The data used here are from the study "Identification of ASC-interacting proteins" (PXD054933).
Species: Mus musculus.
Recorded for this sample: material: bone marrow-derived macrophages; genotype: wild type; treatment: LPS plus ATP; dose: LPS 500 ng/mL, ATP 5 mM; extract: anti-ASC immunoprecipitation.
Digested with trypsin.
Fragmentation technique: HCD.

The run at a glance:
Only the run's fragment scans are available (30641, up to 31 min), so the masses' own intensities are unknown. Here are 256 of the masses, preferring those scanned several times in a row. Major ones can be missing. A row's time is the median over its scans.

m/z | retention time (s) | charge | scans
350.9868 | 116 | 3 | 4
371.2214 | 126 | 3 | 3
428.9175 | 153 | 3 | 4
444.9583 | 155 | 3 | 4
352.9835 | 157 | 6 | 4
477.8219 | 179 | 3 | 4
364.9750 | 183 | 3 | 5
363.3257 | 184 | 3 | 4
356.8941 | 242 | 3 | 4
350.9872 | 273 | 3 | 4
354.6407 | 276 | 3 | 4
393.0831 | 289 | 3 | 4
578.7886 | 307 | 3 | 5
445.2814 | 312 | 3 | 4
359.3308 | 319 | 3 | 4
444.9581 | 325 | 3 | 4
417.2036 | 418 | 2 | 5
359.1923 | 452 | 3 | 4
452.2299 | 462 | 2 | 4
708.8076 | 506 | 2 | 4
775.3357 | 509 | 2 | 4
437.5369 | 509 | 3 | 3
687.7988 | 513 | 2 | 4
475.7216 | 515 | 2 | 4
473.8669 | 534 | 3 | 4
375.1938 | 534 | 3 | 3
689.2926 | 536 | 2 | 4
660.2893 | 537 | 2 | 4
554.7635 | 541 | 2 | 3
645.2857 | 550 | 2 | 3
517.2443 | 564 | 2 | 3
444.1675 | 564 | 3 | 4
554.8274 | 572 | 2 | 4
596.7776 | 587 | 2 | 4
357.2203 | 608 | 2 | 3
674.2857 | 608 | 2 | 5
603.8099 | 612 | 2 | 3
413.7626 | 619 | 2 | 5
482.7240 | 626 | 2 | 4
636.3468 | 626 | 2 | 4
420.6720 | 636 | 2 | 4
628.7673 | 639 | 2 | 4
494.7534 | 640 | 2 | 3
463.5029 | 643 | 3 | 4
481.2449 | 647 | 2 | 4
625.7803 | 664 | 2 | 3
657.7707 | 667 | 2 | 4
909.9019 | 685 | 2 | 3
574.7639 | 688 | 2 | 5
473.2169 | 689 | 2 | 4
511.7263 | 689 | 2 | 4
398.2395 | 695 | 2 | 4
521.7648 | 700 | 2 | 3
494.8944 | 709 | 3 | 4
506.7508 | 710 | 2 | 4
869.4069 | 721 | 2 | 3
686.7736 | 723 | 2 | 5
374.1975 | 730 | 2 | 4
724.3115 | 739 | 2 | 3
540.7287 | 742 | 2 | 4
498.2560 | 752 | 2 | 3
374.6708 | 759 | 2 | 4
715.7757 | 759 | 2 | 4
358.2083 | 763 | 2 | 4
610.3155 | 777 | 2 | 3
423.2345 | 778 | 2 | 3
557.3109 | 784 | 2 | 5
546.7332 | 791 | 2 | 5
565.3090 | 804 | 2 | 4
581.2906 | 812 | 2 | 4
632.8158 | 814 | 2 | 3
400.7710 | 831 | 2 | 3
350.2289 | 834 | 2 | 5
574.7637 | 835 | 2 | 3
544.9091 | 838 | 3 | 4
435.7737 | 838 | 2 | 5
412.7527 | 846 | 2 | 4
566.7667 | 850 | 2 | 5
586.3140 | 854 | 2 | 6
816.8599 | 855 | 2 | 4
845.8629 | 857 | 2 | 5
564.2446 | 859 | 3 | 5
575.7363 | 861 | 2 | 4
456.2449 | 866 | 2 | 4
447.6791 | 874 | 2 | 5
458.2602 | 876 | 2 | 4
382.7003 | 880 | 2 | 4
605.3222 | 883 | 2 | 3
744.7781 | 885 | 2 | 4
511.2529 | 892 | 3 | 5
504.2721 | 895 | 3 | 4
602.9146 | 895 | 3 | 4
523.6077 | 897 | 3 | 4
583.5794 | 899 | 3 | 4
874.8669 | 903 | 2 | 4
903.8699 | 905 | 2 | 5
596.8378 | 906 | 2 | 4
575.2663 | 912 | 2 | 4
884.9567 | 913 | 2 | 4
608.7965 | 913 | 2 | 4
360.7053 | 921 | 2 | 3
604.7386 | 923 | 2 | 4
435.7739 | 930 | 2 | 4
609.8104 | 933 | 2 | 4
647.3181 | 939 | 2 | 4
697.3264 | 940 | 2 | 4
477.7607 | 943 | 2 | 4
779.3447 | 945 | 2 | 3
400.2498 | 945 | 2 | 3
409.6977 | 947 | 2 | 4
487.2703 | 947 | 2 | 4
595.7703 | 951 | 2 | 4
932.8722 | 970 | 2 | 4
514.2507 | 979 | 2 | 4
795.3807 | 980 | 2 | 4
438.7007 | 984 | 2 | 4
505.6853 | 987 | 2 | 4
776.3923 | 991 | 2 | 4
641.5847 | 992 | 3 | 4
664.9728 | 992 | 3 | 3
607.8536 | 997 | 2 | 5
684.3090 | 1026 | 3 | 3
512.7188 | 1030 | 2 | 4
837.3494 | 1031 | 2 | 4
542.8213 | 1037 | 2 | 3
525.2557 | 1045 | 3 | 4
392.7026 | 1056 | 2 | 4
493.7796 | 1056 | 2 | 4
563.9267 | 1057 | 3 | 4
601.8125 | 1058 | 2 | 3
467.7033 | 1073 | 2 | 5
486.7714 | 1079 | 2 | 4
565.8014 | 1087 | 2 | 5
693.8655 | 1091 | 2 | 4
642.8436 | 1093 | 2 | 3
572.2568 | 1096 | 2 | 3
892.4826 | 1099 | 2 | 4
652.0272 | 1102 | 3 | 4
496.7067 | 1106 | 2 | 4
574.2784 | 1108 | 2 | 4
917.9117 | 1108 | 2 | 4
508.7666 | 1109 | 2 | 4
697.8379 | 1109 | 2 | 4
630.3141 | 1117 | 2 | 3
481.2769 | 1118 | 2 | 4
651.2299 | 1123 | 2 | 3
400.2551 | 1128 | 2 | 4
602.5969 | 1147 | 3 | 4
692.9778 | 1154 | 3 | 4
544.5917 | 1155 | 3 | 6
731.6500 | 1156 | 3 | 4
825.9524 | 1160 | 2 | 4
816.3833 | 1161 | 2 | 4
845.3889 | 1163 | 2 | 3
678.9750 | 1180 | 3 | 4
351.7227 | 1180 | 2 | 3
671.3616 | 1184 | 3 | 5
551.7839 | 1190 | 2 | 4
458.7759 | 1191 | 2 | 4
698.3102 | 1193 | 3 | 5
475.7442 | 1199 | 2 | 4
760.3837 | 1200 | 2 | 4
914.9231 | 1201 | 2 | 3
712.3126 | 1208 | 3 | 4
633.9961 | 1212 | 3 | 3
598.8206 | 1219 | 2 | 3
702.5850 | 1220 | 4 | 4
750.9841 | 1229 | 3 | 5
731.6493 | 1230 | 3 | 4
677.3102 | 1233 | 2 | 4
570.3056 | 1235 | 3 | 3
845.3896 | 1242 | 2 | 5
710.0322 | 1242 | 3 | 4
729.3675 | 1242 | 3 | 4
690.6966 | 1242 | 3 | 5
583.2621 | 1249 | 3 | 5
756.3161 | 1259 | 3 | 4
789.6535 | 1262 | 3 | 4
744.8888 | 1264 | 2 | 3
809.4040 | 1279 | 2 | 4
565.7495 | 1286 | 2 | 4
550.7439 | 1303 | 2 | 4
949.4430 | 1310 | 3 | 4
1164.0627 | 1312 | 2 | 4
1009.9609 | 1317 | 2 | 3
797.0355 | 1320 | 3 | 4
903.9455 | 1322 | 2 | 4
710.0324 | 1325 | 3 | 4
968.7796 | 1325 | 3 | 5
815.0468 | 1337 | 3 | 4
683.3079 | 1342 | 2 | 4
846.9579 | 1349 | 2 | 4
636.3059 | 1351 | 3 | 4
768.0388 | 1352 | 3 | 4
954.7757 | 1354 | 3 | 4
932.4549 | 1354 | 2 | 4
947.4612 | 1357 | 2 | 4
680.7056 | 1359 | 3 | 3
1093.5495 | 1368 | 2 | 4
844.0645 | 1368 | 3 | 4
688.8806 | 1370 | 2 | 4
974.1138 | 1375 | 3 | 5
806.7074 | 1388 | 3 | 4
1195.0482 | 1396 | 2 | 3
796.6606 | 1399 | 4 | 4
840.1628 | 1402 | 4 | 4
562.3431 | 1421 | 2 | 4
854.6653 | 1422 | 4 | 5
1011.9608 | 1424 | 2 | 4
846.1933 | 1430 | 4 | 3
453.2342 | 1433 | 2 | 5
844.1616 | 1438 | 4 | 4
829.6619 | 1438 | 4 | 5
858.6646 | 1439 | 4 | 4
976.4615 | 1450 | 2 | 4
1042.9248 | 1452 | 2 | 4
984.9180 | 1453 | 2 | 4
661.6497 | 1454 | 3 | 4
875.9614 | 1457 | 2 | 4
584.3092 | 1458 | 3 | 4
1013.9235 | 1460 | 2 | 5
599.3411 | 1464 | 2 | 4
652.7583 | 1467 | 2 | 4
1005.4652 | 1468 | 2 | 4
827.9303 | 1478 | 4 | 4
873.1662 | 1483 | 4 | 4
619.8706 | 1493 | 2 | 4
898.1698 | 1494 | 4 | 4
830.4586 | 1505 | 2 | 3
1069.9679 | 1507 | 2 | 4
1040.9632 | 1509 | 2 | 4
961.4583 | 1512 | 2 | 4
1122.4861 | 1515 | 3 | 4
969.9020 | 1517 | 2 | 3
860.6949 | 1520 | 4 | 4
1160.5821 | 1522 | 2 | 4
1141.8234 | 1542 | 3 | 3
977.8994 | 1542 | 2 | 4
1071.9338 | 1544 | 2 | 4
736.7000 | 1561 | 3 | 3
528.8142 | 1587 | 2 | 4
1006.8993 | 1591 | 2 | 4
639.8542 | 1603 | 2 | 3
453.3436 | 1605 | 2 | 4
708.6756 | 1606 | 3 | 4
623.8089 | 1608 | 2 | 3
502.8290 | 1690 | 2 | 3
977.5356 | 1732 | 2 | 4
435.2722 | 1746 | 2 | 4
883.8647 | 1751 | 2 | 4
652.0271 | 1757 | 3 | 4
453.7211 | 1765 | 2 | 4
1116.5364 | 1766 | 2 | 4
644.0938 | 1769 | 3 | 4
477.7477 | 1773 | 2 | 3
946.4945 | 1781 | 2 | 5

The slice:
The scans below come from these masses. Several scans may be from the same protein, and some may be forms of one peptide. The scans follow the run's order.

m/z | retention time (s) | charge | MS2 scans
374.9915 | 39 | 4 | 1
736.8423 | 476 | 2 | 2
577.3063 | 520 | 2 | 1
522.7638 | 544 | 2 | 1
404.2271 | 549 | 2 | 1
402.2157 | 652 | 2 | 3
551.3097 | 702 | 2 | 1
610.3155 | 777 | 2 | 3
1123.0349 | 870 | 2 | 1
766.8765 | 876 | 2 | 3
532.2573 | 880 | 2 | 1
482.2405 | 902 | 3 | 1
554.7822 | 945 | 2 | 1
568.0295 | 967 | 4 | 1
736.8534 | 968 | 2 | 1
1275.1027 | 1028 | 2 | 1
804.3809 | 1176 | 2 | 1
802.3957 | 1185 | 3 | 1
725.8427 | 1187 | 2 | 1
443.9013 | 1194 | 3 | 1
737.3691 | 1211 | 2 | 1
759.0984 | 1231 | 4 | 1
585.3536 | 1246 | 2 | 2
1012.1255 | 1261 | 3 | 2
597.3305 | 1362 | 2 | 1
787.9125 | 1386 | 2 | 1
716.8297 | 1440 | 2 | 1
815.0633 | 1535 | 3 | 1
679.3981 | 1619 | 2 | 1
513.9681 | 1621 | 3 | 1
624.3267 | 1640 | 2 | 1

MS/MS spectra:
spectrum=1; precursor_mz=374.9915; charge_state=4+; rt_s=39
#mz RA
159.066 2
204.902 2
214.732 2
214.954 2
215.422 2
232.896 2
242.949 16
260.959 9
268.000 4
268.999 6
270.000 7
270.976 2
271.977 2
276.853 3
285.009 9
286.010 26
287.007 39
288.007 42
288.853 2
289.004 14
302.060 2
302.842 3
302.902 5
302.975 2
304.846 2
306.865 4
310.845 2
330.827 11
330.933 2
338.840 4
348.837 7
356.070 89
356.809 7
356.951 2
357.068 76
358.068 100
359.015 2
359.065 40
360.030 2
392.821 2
Assigned peaks: -
Proposed peptides: unidentified

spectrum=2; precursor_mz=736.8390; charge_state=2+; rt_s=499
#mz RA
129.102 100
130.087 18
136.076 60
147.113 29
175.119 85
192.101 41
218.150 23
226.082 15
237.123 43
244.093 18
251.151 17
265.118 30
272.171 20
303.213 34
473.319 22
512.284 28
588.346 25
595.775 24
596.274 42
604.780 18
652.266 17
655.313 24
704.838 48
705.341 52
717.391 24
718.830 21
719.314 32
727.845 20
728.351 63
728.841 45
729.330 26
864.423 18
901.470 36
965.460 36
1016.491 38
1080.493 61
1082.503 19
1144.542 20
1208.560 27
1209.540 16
Assigned peaks:
y1 +R 175.119
y2 +K 303.213
y4 +AV 473.319
y5 +D 588.346
y6 +E 717.391
y7 +M[Oxidation] 864.423
y8 +T 965.460
y9 +D 1080.493
y10 +Q 1208.560
y10 2+ 604.780
y11 2+ +T 655.313
b2 +YT 265.118
y8-CH4SO 901.470
y10-H2O 2+ 595.775
y10-NH3 2+ 596.274
a2 237.123
p-CH4SO 2+ 704.838
p-H2O 2+ 727.845
int. QD 244.093
imm Y 136.076
p-CH4SO 2+ isotope 705.341
Proposed peptides:
#1 YTQDTM[Oxidation]EDAVKR, probability 99%

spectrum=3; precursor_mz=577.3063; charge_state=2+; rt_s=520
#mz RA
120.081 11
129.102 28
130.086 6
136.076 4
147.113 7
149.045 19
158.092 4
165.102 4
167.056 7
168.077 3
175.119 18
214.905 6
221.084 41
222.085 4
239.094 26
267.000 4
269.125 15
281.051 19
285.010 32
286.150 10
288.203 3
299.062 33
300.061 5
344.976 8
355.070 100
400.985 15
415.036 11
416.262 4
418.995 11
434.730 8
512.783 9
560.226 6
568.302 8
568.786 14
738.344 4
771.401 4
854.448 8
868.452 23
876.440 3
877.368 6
Assigned peaks:
y1 +R 175.119
y4 +VAA 416.262
y7 +PEE 771.401
y8 +P 868.452
y8 2+ 434.730
y9 2+ +R 512.783
b2 +ER 286.150
b6 738.344
y1-NH3 158.092
b2-NH3 269.125
p-H2O 2+ 568.302
p-NH3 2+ 568.786
Proposed peptides:
#1 ERPPEEVAAR, probability 75%

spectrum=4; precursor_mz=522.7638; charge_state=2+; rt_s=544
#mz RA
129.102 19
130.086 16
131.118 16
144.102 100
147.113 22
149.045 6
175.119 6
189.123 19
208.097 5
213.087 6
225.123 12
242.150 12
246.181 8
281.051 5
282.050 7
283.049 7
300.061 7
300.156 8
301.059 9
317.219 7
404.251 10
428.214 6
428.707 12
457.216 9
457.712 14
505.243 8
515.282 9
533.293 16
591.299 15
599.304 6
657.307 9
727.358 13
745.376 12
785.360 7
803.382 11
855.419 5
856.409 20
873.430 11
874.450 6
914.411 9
Assigned peaks:
y2 +GL 189.123
y7 803.382
b2 +QL 242.150
b6 727.358
b7 +E 856.409
y3-H2O 300.156
y6-NH3 657.307
y7-H2O 785.360
b2-NH3 225.123
Proposed peptides:
#1 QLENELEGL, probability 35%
#2 MSVRYSSSK, probability 5%
More than one peptide fits the precursor and some of the fragments.

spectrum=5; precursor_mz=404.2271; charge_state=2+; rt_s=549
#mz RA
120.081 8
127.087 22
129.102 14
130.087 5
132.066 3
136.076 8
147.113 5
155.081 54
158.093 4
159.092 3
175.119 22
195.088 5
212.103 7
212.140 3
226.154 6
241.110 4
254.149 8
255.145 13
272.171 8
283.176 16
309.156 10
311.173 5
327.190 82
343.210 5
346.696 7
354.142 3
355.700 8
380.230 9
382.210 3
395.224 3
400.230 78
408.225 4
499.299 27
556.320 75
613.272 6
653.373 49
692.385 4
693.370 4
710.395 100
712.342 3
Assigned peaks:
y1 +R 175.119
y2 +P 272.171
y3 +A 343.210
y4 +G 400.230
y5 +V 499.299
y6 +G 556.320
y7 +P 653.373
y7 2+ 327.190
y8 +G 710.395
y8 2+ 355.700
b2 +PG 155.081
b4 +PG 309.156
b5 +V 408.225
y1-NH3 158.093
y2-NH3 255.145
y8-NH3 693.370
a2 127.087
a5 380.230
p-H2O 2+ 395.224
int. GPG 212.103
int. PGV 254.149
int. GPGV 311.173
int. PGVGA 382.210
Proposed peptides:
#1 PGPGVGAPR, probability 99%

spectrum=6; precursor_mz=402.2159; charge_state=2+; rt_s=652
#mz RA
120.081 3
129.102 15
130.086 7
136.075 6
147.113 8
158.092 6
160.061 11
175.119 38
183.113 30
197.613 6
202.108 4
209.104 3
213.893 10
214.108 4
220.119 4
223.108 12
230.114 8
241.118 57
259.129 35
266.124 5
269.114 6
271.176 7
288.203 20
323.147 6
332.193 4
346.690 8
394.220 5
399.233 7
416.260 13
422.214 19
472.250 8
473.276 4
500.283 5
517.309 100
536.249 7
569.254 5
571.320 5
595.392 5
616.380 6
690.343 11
Assigned peaks:
y1 +R 175.119
y2 +L 288.203
y6 690.343
y1-NH3 158.092
y2-NH3 271.176
y3-H2O 399.233
b2-H2O 183.113
Proposed peptides:
#1 LSDAELR, probability 55%

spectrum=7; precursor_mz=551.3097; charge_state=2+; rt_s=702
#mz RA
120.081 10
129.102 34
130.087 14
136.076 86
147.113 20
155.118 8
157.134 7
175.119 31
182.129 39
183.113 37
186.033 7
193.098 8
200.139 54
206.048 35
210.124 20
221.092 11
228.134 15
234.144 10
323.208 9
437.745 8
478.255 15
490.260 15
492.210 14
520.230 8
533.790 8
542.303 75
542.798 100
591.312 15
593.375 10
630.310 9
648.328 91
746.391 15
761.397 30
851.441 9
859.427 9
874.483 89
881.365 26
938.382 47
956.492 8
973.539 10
Assigned peaks:
y1 +K 147.113
y2 +S 234.144
y4 +PC[+58.0055] 492.210
y6 +IR 761.397
y7 +L 874.483
y7 2+ 437.745
b2 +QV 228.134
b8 2+ 478.255
y1-H2O 129.102
y1-NH3 130.087
b2-H2O 210.124
b3-H2O 323.208
b5-NH3 593.375
b7-NH3 851.441
a2 200.139
p-H2O 2+ 542.303
p-NH3 2+ 542.798
Proposed peptides:
#1 QVLIRPC[+58.0055]SK, probability 90%

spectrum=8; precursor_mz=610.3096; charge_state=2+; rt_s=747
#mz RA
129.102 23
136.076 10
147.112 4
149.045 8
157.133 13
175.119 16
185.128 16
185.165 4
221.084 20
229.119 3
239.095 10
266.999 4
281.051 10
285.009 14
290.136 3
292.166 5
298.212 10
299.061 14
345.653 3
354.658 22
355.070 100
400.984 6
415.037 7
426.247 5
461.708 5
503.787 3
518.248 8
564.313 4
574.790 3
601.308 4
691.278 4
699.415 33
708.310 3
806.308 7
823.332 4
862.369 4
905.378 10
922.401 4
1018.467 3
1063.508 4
Assigned peaks:
y1 +R 175.119
y5 708.310
y5 2+ 354.658
y6 +D 823.332
y7 +V 922.401
y7 2+ 461.708
y8 2+ +I 518.248
y9 2+ +L 574.790
b2 +AL 185.128
b3 +I 298.212
y5-NH3 691.278
y5-H2O 2+ 345.653
y6-NH3 806.308
y7-NH3 905.378
y8-NH3 1018.467
a2 157.133
p-H2O 2+ 601.308
Proposed peptides:
#1 ALIVDESC[+58.0055]RR, probability 90%

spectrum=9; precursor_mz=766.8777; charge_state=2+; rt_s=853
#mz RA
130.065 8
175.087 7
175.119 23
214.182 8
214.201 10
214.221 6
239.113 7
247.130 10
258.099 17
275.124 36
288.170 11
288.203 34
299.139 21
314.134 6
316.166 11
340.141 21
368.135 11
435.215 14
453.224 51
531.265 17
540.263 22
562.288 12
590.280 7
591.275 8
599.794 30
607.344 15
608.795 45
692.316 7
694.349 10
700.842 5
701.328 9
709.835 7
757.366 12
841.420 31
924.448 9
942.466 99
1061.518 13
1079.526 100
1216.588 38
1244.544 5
Assigned peaks: -
Proposed peptides: unidentified

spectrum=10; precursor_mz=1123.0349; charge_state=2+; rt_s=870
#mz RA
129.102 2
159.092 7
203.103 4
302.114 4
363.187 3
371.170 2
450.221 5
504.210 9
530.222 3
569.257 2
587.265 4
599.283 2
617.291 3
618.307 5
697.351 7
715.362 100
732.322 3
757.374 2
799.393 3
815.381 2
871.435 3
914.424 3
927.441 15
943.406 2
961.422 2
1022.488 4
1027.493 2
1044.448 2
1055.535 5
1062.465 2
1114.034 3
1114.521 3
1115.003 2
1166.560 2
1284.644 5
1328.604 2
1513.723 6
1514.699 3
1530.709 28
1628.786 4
Assigned peaks:
y3 +SEK 363.187
y4 +S 450.221
y6 +PA 618.307
y7 +P 715.362
y9 +PD 927.441
y10 +K 1055.535
y12 +TQ 1284.644
y14 2+ +TQ 757.374
y15 +D 1628.786
y16 2+ +I 871.435
b2 +TT 203.103
b4 +WD 504.210
b5 +I 617.291
b6 +D 732.322
b8 +TQ 961.422
b9 +T 1062.465
b13 1530.709
y1-H2O 129.102
y7-H2O 697.351
y11-NH3 1166.560
b3-H2O 371.170
b5-H2O 599.283
b8-H2O 943.406
b9-H2O 1044.448
p-H2O 2+ 1114.034
p-NH3 2+ 1114.521
int. WD 302.114
int. WDID 530.222
int. PPASSE 569.257
imm W 159.092
Proposed peptides:
#1 TTWDIDTQTQKPDPPASSEK, probability 99%

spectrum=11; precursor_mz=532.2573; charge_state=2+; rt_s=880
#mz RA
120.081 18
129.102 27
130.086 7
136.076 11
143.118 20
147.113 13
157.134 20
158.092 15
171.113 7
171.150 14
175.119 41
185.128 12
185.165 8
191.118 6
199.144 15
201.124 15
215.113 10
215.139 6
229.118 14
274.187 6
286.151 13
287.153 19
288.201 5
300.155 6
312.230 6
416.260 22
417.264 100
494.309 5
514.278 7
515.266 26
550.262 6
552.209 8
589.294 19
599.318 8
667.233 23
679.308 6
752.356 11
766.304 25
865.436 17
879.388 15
Compared with scan 8, this peptide measures about 156.10 Da lighter. Shared peaks include scan 8's b2 and y1. Moved by the same mass: that scan's y5 to 552.209 (y4 here), y6 to 667.233 (y5 here), y7 to 766.304 (y6 here).
Assigned peaks:
y1 +R 175.119
y4 +ESC[+58.0055] 552.209
y5 +D 667.233
y6 +V 766.304
y7 +I 879.388
b2 +AL 185.128
y1-NH3 158.092
a2 157.134
Proposed peptides:
#1 ALIVDESC[+58.0055]R, probability 90%

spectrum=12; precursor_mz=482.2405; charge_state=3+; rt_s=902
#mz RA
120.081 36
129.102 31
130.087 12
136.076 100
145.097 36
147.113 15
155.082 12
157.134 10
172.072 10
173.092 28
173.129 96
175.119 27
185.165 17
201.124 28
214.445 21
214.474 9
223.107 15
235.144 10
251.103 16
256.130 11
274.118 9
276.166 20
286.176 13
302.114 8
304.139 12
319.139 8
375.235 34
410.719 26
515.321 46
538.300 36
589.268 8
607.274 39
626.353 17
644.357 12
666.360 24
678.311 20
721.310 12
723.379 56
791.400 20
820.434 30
Assigned peaks:
y1 +R 175.119
y2 +T 276.166
y3 +V 375.235
y4 +Y 538.300
y6 +GA 666.360
y7 +G 723.379
y8 +P 820.434
y8 2+ 410.719
b2 +SL 201.124
b6-H2O 607.274
a2 173.129
int. PG 155.082
int. YS-CO 223.107
int. YS 251.103
imm Y 136.076
Proposed peptides:
#1 SLYSSSPGGAYVTR, probability 99%

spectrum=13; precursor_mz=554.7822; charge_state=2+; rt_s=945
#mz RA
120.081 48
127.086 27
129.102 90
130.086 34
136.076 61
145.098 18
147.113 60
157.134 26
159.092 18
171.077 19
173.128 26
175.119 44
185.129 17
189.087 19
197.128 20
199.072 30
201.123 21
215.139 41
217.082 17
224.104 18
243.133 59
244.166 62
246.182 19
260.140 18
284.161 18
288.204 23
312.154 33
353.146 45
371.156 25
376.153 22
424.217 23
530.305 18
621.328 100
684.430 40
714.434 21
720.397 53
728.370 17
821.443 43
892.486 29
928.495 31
Assigned peaks:
y1 +K 147.113
y2 +V 246.182
y5 +TC[+58.0055]L 621.328
y6 +V 720.397
y7 +T 821.443
y8 +A 892.486
b2 +ES 217.082
y1-H2O 129.102
y1-NH3 130.086
b2-H2O 199.072
b4-H2O 371.156
a2 189.087
int. TC[+58.0055]L 376.153
Proposed peptides:
#1 ESATVTC[+58.0055]LVK, probability 90%

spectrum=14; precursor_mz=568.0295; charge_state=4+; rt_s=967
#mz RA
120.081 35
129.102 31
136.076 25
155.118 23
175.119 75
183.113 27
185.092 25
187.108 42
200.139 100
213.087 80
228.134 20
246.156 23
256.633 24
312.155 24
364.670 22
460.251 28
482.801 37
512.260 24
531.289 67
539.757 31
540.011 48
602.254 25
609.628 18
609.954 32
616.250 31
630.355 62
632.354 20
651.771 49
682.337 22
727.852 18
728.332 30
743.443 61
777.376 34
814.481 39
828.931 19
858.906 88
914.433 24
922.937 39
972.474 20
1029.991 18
Assigned peaks:
y1 +R 175.119
y2 +A 246.156
y4 +HE 512.260
y4 2+ 256.633
y6 +SE 728.332
y6 2+ 364.670
y13 2+ 777.376
y14 2+ +Y 858.906
y15 2+ +Q 922.937
y16 2+ +V 972.474
y17 2+ +D 1029.991
y18 4+ +P 539.757
y15-NH3 2+ 914.433
int. PDV 312.155
imm F 120.081
imm Y 136.076
y18 4+ isotope 540.011
Proposed peptides:
#1 IPDVQYVNRPFPDSEHEAR, probability 99%

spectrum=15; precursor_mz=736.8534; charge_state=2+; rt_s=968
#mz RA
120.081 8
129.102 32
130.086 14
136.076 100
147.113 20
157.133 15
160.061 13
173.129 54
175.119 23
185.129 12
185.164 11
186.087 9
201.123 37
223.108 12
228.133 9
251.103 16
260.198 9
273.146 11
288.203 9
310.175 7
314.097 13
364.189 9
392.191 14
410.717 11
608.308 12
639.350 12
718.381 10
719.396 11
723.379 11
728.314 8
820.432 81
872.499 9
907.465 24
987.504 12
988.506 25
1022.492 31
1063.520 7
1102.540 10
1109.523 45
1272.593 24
Against scan 12, the neutral mass is about 27.99 Da heavier. Recurring here: that scan's b2, y1, y7, y8 and y8 2+.
Assigned peaks:
y1 +R 175.119
y7 723.379
y8 +P 820.432
y8 2+ 410.717
y9 +S 907.465
y10 +S[Formyl] 1022.492
y11 +S 1109.523
y12 +Y 1272.593
b2 +SL 201.123
b3 +Y 364.189
a2 173.129
int. GGA 186.087
int. YS-CO 223.108
int. YS 251.103
imm Y 136.076
Proposed peptides:
#1 SLYSS[Formyl]SPGGAYVTR, probability 90%

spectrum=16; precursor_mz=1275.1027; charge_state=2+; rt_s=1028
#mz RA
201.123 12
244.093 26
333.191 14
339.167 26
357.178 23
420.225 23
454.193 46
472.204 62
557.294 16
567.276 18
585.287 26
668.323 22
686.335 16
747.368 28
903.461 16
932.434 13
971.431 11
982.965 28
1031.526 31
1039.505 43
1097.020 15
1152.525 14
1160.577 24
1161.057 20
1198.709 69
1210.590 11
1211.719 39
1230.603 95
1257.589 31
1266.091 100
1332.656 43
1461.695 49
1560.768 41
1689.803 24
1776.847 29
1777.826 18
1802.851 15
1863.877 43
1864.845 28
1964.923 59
Assigned peaks:
y2 +WK 333.191
y3 +S 420.225
y6 +PTE 747.368
y7 +R 903.461
y8 +Q 1031.526
y9 +E 1160.577
y11 +TA 1332.656
y12 +E 1461.695
y13 +V 1560.768
y14 +E 1689.803
y15 +S 1776.847
y16 +S 1863.877
y16 2+ 932.434
y17 +T 1964.923
y17 2+ 982.965
y18 2+ +I 1039.505
y19 2+ +D 1097.020
y20 2+ +Q 1161.057
y21 2+ +V 1210.590
b3 +EVQ 357.178
b4 +D 472.204
b5 +I 585.287
b6 +T 686.335
b16 1802.851
y20-NH3 2+ 1152.525
b3-H2O 339.167
b4-H2O 454.193
b5-H2O 567.276
b6-H2O 668.323
b9-H2O 971.431
a2 201.123
a5 557.294
p-H2O 2+ 1266.091
int. QD 244.093
Proposed peptides:
#1 EVQDITSSEVETAEQRPTESWK, probability 99%

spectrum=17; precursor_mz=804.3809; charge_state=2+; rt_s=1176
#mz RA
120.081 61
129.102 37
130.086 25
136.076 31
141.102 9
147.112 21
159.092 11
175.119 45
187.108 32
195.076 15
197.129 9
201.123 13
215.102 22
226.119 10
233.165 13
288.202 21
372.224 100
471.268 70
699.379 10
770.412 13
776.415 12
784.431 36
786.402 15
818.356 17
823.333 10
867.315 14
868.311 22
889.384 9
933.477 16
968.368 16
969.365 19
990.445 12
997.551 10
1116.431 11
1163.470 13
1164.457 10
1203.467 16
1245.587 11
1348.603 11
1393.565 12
Assigned peaks:
y1 +K 147.112
y4 +PGA 372.224
y8 784.431
y10 +NV 997.551
y12 +SC[+58.0055] 1245.587
b2 +DV 215.102
b7 823.333
y1-H2O 129.102
y1-NH3 130.086
y2-NH3 201.123
a2 187.108
int. PGA 226.119
imm F 120.081
Proposed peptides:
#1 DVFSC[+58.0055]NVGNLQPGAK isolated at M+1, probability 90%

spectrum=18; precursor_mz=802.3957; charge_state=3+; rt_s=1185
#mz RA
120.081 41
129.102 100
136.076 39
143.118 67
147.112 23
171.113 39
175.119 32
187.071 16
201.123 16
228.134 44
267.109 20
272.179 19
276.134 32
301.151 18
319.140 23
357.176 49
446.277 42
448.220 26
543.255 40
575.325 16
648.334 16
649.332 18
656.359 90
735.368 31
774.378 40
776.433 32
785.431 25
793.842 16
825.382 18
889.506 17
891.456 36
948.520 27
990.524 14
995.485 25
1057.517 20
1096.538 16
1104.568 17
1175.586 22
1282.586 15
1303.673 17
Assigned peaks: -
Proposed peptides: no peptide assigned

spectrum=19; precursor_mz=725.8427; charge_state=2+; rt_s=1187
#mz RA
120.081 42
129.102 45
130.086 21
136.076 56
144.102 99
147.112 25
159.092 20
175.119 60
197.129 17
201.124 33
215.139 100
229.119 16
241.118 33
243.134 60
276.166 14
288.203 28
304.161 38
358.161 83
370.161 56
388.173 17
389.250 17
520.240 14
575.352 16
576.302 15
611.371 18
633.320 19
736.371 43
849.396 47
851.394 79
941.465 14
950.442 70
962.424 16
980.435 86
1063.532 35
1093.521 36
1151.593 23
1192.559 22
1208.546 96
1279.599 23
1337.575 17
Assigned peaks:
y1 +R 175.119
y2 +T 276.166
y3 +L 389.250
y5 +SV 575.352
y6 +C[+58.0055] 736.371
y7 +D 851.394
y8 +E 980.435
y9 +L 1093.521
y10 +D 1208.546
b2 +LE 243.134
b3 +D 358.161
y8-H2O 962.424
a2 215.139
int. DL-CO 201.124
int. DL 229.119
Proposed peptides:
#1 LEDLEDC[+58.0055]SVLTR, probability 90%

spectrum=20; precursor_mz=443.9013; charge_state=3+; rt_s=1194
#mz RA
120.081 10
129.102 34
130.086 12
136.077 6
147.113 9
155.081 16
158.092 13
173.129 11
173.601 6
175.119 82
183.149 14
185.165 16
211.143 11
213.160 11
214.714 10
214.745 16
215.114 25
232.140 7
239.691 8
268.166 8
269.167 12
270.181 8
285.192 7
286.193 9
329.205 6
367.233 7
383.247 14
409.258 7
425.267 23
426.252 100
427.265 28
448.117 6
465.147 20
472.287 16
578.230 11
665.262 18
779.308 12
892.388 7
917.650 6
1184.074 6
Assigned peaks: -
Proposed peptides: no confident match

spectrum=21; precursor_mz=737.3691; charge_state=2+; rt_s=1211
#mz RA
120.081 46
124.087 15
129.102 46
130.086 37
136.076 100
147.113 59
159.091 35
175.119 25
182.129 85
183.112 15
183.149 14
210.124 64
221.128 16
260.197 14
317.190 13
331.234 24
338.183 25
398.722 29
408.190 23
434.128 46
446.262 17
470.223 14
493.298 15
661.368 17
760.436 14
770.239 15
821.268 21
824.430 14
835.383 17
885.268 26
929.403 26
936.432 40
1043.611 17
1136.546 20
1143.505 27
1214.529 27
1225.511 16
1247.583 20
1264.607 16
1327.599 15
Assigned peaks: -
Proposed peptides: unknown

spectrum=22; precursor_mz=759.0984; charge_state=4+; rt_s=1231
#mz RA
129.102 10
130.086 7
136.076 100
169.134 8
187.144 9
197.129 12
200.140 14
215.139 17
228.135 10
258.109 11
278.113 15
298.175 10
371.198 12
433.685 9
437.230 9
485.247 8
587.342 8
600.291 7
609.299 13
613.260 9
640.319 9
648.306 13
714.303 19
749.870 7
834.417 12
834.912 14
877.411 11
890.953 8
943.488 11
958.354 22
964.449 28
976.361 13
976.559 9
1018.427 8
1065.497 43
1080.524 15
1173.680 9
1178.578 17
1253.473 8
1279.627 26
Assigned peaks:
y3 +SHK 371.198
y4 +N 485.247
y5 +Y 648.306
y7 +TQ 877.411
y8 +S 964.449
y9 +T 1065.497
y10 +L 1178.578
y11 +T 1279.627
y11 2+ 640.319
y15 2+ 834.417
y16 2+ +L 890.953
b7 714.303
b9 +C[+58.0055]T 976.361
b11 +YN 1253.473
y1-H2O 129.102
y1-NH3 130.086
b9-H2O 958.354
int. TL-CO 187.144
int. TL-H2O 197.129
int. NL-CO 200.140
int. TL 215.139
int. NL 228.135
int. YN 278.113
int. PQNSAD 613.260
imm Y 136.076
y15 2+ isotope 834.912
Proposed peptides:
#1 TPQNSADC[+58.0055]TYNLSSTLTLTSTQYNSHK, probability 90%

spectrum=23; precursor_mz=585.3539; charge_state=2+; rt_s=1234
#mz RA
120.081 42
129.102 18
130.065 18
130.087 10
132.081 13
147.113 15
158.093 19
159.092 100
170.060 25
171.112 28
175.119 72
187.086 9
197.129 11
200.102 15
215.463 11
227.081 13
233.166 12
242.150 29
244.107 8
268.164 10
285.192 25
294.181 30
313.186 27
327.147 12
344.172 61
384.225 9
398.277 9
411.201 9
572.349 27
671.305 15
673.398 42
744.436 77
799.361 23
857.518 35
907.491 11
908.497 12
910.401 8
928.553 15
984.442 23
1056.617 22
Assigned peaks: -
Proposed peptides: unknown

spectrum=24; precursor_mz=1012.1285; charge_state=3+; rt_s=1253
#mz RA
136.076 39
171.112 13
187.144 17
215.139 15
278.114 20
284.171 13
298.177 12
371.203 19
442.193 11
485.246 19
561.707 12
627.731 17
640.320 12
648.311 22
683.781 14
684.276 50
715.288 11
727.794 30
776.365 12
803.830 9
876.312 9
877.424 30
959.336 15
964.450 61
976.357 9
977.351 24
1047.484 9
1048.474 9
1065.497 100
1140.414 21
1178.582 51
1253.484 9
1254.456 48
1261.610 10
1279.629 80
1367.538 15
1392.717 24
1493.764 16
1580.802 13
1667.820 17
Against scan 22, the neutral mass is about 1.00 Da heavier. Shared peaks include scan 22's y4, y5, y7, y8, y9, y10, y11 and y11 2+. Shifted by that mass: that scan's b7 to 715.288, b9 to 977.351, b11 to 1254.456.
Assigned peaks:
y2 +HK 284.171
y3 +S 371.203
y4 +N 485.246
y5 +Y 648.311
y6 +Q 776.365
y7 +T 877.424
y8 +S 964.450
y9 +T 1065.497
y10 +L 1178.582
y11 +T 1279.629
y11 2+ 640.320
y12 +L 1392.717
y13 +T 1493.764
y14 +S 1580.802
y15 +S 1667.820
b4 442.193
b7 +SAD 715.288
b8 +C[+58.0055] 876.312
b9 +T 977.351
b10 +Y 1140.414
b11 +N 1254.456
b12 +L 1367.538
y9-H2O 1047.484
y9-NH3 1048.474
y11-H2O 1261.610
b9-H2O 959.336
a2 171.112
int. TL-CO 187.144
int. TL 215.139
int. YN 278.114
imm Y 136.076
Proposed peptides:
#1 TPQN[+0.9840]SADC[+58.0055]TYNLSSTLTLTSTQYNSHK, probability 65%
#2 TPQ[+0.9840]NSADC[+58.0055]TYNLSSTLTLTSTQYNSHK, probability 15%
#3 PTQN[+0.9840]SADC[+58.0055]TYNLSSTLTLTSTQYNSHK, probability 10%

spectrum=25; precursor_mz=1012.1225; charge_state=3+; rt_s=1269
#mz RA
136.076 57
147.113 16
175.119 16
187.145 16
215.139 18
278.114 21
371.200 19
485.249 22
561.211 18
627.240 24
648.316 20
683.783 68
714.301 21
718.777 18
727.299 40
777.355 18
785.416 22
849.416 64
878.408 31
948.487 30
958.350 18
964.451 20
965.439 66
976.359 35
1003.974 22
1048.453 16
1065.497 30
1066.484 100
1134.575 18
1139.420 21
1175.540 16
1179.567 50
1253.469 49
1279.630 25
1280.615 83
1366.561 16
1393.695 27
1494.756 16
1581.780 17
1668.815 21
Compared with scan 22, this peptide measures about 0.98 Da heavier. Shared peaks include that scan's b7, b9, b11, y3, y4 and y5. Moved by the same mass: scan 22's y7 to 878.408, y8 to 965.439, y9 to 1066.484, y10 to 1179.567, y11 to 1280.615.
Assigned peaks:
y1 +K 147.113
y3 +SH 371.200
y4 +N 485.249
y5 +Y 648.316
y6 +Q[+0.9840] 777.355
y7 +T 878.408
y8 +S 965.439
y9 +T 1066.484
y10 +L 1179.567
y11 +T 1280.615
y12 +L 1393.695
y13 +T 1494.756
y14 +S 1581.780
y15 +S 1668.815
y17 2+ +NL 948.487
b7 714.301
b9 +C[+58.0055]T 976.359
b10 +Y 1139.420
b11 +N 1253.469
b12 +L 1366.561
y9-H2O 1048.453
b9-H2O 958.350
int. TL-CO 187.145
int. TL 215.139
int. YN 278.114
imm Y 136.076
Proposed peptides:
#1 TPQNSADC[+58.0055]TYNLSSTLTLTSTQ[+0.9840]YNSHK, probability 85%

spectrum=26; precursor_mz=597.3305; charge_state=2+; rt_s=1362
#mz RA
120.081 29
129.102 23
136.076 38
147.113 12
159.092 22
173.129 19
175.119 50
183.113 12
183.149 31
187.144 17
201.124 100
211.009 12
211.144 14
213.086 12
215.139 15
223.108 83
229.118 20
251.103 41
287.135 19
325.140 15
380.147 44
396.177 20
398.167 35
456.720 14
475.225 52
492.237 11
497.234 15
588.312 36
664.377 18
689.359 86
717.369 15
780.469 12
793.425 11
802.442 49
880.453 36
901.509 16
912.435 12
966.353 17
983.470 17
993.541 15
Assigned peaks:
y1 +R 175.119
y5 664.377
y6 +E 793.425
y7 +S 880.453
y8 +L 993.541
b2 +LS 201.124
b2-H2O 183.113
a2 173.129
imm F 120.081
Proposed peptides:
#1 LSLSETLFQR, probability 99%

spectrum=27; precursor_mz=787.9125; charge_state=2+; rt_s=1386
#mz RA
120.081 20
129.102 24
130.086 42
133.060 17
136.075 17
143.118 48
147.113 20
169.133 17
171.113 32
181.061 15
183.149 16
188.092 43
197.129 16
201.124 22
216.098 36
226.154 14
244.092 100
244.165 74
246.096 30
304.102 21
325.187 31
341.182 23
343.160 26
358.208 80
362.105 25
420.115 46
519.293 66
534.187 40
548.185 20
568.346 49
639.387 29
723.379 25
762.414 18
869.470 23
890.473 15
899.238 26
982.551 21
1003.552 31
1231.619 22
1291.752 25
Assigned peaks:
y1 +K 147.113
y3 +PN 358.208
y7 762.414
y8 +Q 890.473
y9 +L 1003.552
b2 +SQ 216.098
y1-H2O 129.102
y1-NH3 130.086
y3-NH3 341.182
int. LPN 325.187
imm F 120.081
Proposed peptides:
#1 SQENILQGFSLPNK, probability 90%

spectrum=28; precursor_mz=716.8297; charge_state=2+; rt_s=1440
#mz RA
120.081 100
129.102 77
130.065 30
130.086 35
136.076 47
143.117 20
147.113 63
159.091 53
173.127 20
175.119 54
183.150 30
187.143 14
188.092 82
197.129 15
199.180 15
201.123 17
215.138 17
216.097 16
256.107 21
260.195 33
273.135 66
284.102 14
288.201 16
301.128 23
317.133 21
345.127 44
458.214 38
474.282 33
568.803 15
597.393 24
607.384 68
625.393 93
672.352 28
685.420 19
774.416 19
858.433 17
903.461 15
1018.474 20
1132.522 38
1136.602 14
Assigned peaks:
y1 +K 147.113
y6 774.416
y7 +E 903.461
y8 +D 1018.474
y9 +N 1132.522
b2 +NW 301.128
y1-H2O 129.102
y1-NH3 130.086
b2-NH3 284.102
a2 273.135
imm W 159.091
Proposed peptides:
#1 NWNDEWDNLVK, probability 98%

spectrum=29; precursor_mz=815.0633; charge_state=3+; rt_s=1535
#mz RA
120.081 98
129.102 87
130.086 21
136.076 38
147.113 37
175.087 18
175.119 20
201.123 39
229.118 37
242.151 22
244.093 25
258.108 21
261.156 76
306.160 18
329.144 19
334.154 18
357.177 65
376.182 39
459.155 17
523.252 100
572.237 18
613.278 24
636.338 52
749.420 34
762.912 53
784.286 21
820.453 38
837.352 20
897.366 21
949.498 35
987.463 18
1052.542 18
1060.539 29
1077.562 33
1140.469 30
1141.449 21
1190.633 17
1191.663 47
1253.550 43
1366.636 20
Assigned peaks:
y1 +K 147.113
y2 +N 261.156
y3 +D 376.182
y4 +F 523.252
y5 +I 636.338
y6 +L 749.420
y7 +A 820.453
y8 +E 949.498
y9 +Q 1077.562
y10 +I 1190.633
y16 2+ 987.463
b2 +ID 229.118
b3 +Q 357.177
b9 1140.469
b10 +L 1253.550
b11 +I 1366.636
y1-H2O 129.102
y1-NH3 130.086
y9-NH3 1060.539
a2 201.123
int. QL 242.151
int. DQ 244.093
int. QE 258.108
int. QEA 329.144
imm F 120.081
Proposed peptides:
#1 IDQLEC[+58.0055]DHQLIQEALIFDNK, probability 90%

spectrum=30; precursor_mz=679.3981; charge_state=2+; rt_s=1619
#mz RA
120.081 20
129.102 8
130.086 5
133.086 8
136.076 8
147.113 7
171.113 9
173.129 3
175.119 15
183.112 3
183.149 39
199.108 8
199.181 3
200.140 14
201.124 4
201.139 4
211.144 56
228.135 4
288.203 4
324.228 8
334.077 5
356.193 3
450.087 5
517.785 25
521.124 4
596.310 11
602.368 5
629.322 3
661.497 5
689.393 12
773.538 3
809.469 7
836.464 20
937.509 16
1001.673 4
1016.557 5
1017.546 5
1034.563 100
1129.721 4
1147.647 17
Assigned peaks:
y1 +R 175.119
y2 +L 288.203
y5 +SLN 602.368
y6 +S 689.393
y7 +F 836.464
y8 +T 937.509
y9 +P 1034.563
y9 2+ 517.785
y10 +L 1147.647
b2 +LP 211.144
b3 +L 324.228
y9-H2O 1016.557
y9-NH3 1017.546
a2 183.149
int. PT-CO 171.113
int. SL-CO 173.129
int. SL-H2O 183.112
int. PT 199.108
int. LN-CO 200.140
int. SL 201.124
int. LN 228.135
imm F 120.081
Proposed peptides:
#1 LPLPTFSSLNLR, probability 99%

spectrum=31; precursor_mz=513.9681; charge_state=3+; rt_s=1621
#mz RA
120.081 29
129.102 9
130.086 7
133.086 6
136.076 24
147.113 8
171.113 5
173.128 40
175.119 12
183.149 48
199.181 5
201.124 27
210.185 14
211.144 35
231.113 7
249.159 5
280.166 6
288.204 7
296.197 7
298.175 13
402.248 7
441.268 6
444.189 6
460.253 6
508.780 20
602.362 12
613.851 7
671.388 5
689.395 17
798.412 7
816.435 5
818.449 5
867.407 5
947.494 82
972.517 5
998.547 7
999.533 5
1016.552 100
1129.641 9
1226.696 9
Compared with scan 30, this peptide measures about 182.10 Da heavier. Recurring here: that scan's y1, y2, y5 and y6.
Assigned peaks:
y1 +R 175.119
y2 +L 288.204
y3 +N 402.248
y5 +SL 602.362
y6 +S 689.395
y8 2+ +T[Dehydrated]F 460.253
y9 +P 1016.552
y9 2+ 508.780
y10 +L 1129.641
y11 +P 1226.696
y11 2+ 613.851
b2 +IS 201.124
y6-H2O 671.388
y7-H2O 818.449
y9-H2O 998.547
y9-NH3 999.533
b3-H2O 296.197
a2 173.128
int. LP-CO 183.149
int. LP 211.144
int. T[Dehydrated]F 231.113
int. SLP-H2O 280.166
int. SLP 298.175
imm F 120.081
Proposed peptides:
#1 ISLPLPT[Dehydrated]FSSLNLR, probability 65%
#2 ISLPLPTFS[Dehydrated]SLNLR, probability 10%
The doubt is over which residue is modified.

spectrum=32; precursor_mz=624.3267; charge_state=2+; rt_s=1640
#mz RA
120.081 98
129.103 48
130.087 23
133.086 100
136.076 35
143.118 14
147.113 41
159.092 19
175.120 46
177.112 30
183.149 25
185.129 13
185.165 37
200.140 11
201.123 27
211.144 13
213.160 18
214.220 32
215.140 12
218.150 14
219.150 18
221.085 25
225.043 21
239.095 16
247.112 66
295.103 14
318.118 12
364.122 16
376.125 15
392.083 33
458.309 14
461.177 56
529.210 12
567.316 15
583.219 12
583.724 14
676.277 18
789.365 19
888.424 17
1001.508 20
Assigned peaks: -
Proposed peptides: no reliable match

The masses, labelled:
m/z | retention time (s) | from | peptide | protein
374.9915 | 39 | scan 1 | no label | -
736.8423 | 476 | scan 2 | YTQDTM[Oxidation]EDAVKR | Vwa5a
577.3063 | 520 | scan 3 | ERPPEEVAAR (uncertain) | Immt, if the peptide is right
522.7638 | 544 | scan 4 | QLENELEGL (only a guess) | Cdc42bpa, if the peptide is right
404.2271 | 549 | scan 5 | PGPGVGAPR | Ppp1r18
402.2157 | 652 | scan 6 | LSDAELR (uncertain) | -
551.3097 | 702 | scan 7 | QVLIRPC[+58.0055]SK | Rps15a
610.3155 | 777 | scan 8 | ALIVDESC[+58.0055]RR | Ppp1r18
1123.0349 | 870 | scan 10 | TTWDIDTQTQKPDPPASSEK | Ppp1r18
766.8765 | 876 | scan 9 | no label | -
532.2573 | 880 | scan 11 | ALIVDESC[+58.0055]R | Ppp1r18
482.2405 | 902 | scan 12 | SLYSSSPGGAYVTR | Vim
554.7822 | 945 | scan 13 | ESATVTC[+58.0055]LVK | -
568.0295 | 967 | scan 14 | IPDVQYVNRPFPDSEHEAR | Acod1
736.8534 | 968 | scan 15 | SLYSS[Formyl]SPGGAYVTR | Vim
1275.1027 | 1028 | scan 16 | EVQDITSSEVETAEQRPTESWK | Ppp1r18
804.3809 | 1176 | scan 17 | DVFSC[+58.0055]NVGNLQPGAK isolated at M+1 | Vwa5a
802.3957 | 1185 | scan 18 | no label | -
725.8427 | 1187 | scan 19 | LEDLEDC[+58.0055]SVLTR | Acod1
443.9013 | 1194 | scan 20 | no label | -
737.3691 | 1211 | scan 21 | no label | -
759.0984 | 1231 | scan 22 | TPQNSADC[+58.0055]TYNLSSTLTLTSTQYNSHK | -
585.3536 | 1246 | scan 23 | no label | -
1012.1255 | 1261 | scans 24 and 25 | TPQNSADC[+58.0055]TYNLSSTLTLTSTQ[+0.9840]YNSHK | -
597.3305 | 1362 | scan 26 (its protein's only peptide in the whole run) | LSLSETLFQR | Inpp5d (rests on one peptide)
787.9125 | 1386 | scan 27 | SQENILQGFSLPNK | Luzp1
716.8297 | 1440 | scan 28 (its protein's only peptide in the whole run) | NWNDEWDNLVK | Tnfaip3 (rests on one peptide)
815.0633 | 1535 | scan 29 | IDQLEC[+58.0055]DHQLIQEALIFDNK | Actn1
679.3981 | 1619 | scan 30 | LPLPTFSSLNLR | Vim
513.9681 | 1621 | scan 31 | ISLPLPT[Dehydrated]FSSLNLR (uncertain) | Vim, if the peptide is right
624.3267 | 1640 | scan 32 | no label | -

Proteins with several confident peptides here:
- Scans 2 and 17: 2 peptides of von Willebrand factor A domain-containing protein 5A (Vwa5a, Q99KC8). These scans cover residues 108-122 and 345-356 of its 793 residues.
- Scans 5, 8, 10, 11 and 16: 5 peptides of Phostensin (Ppp1r18, Q8BQ30). These scans cover residues 293-314, 326-345, 438-446 and 585-594 of its 594 residues.
- Scans 12, 15 and 30: 2 peptides of Vimentin (Vim, P20152). These scans cover residues 51-64 and 413-424 of its 466 residues. Scan 31 may belong here too.
- Scans 14 and 19: 2 peptides of Cis-aconitate decarboxylase (Acod1, P54987). These scans cover residues 314-332 and 446-457 of its 488 residues.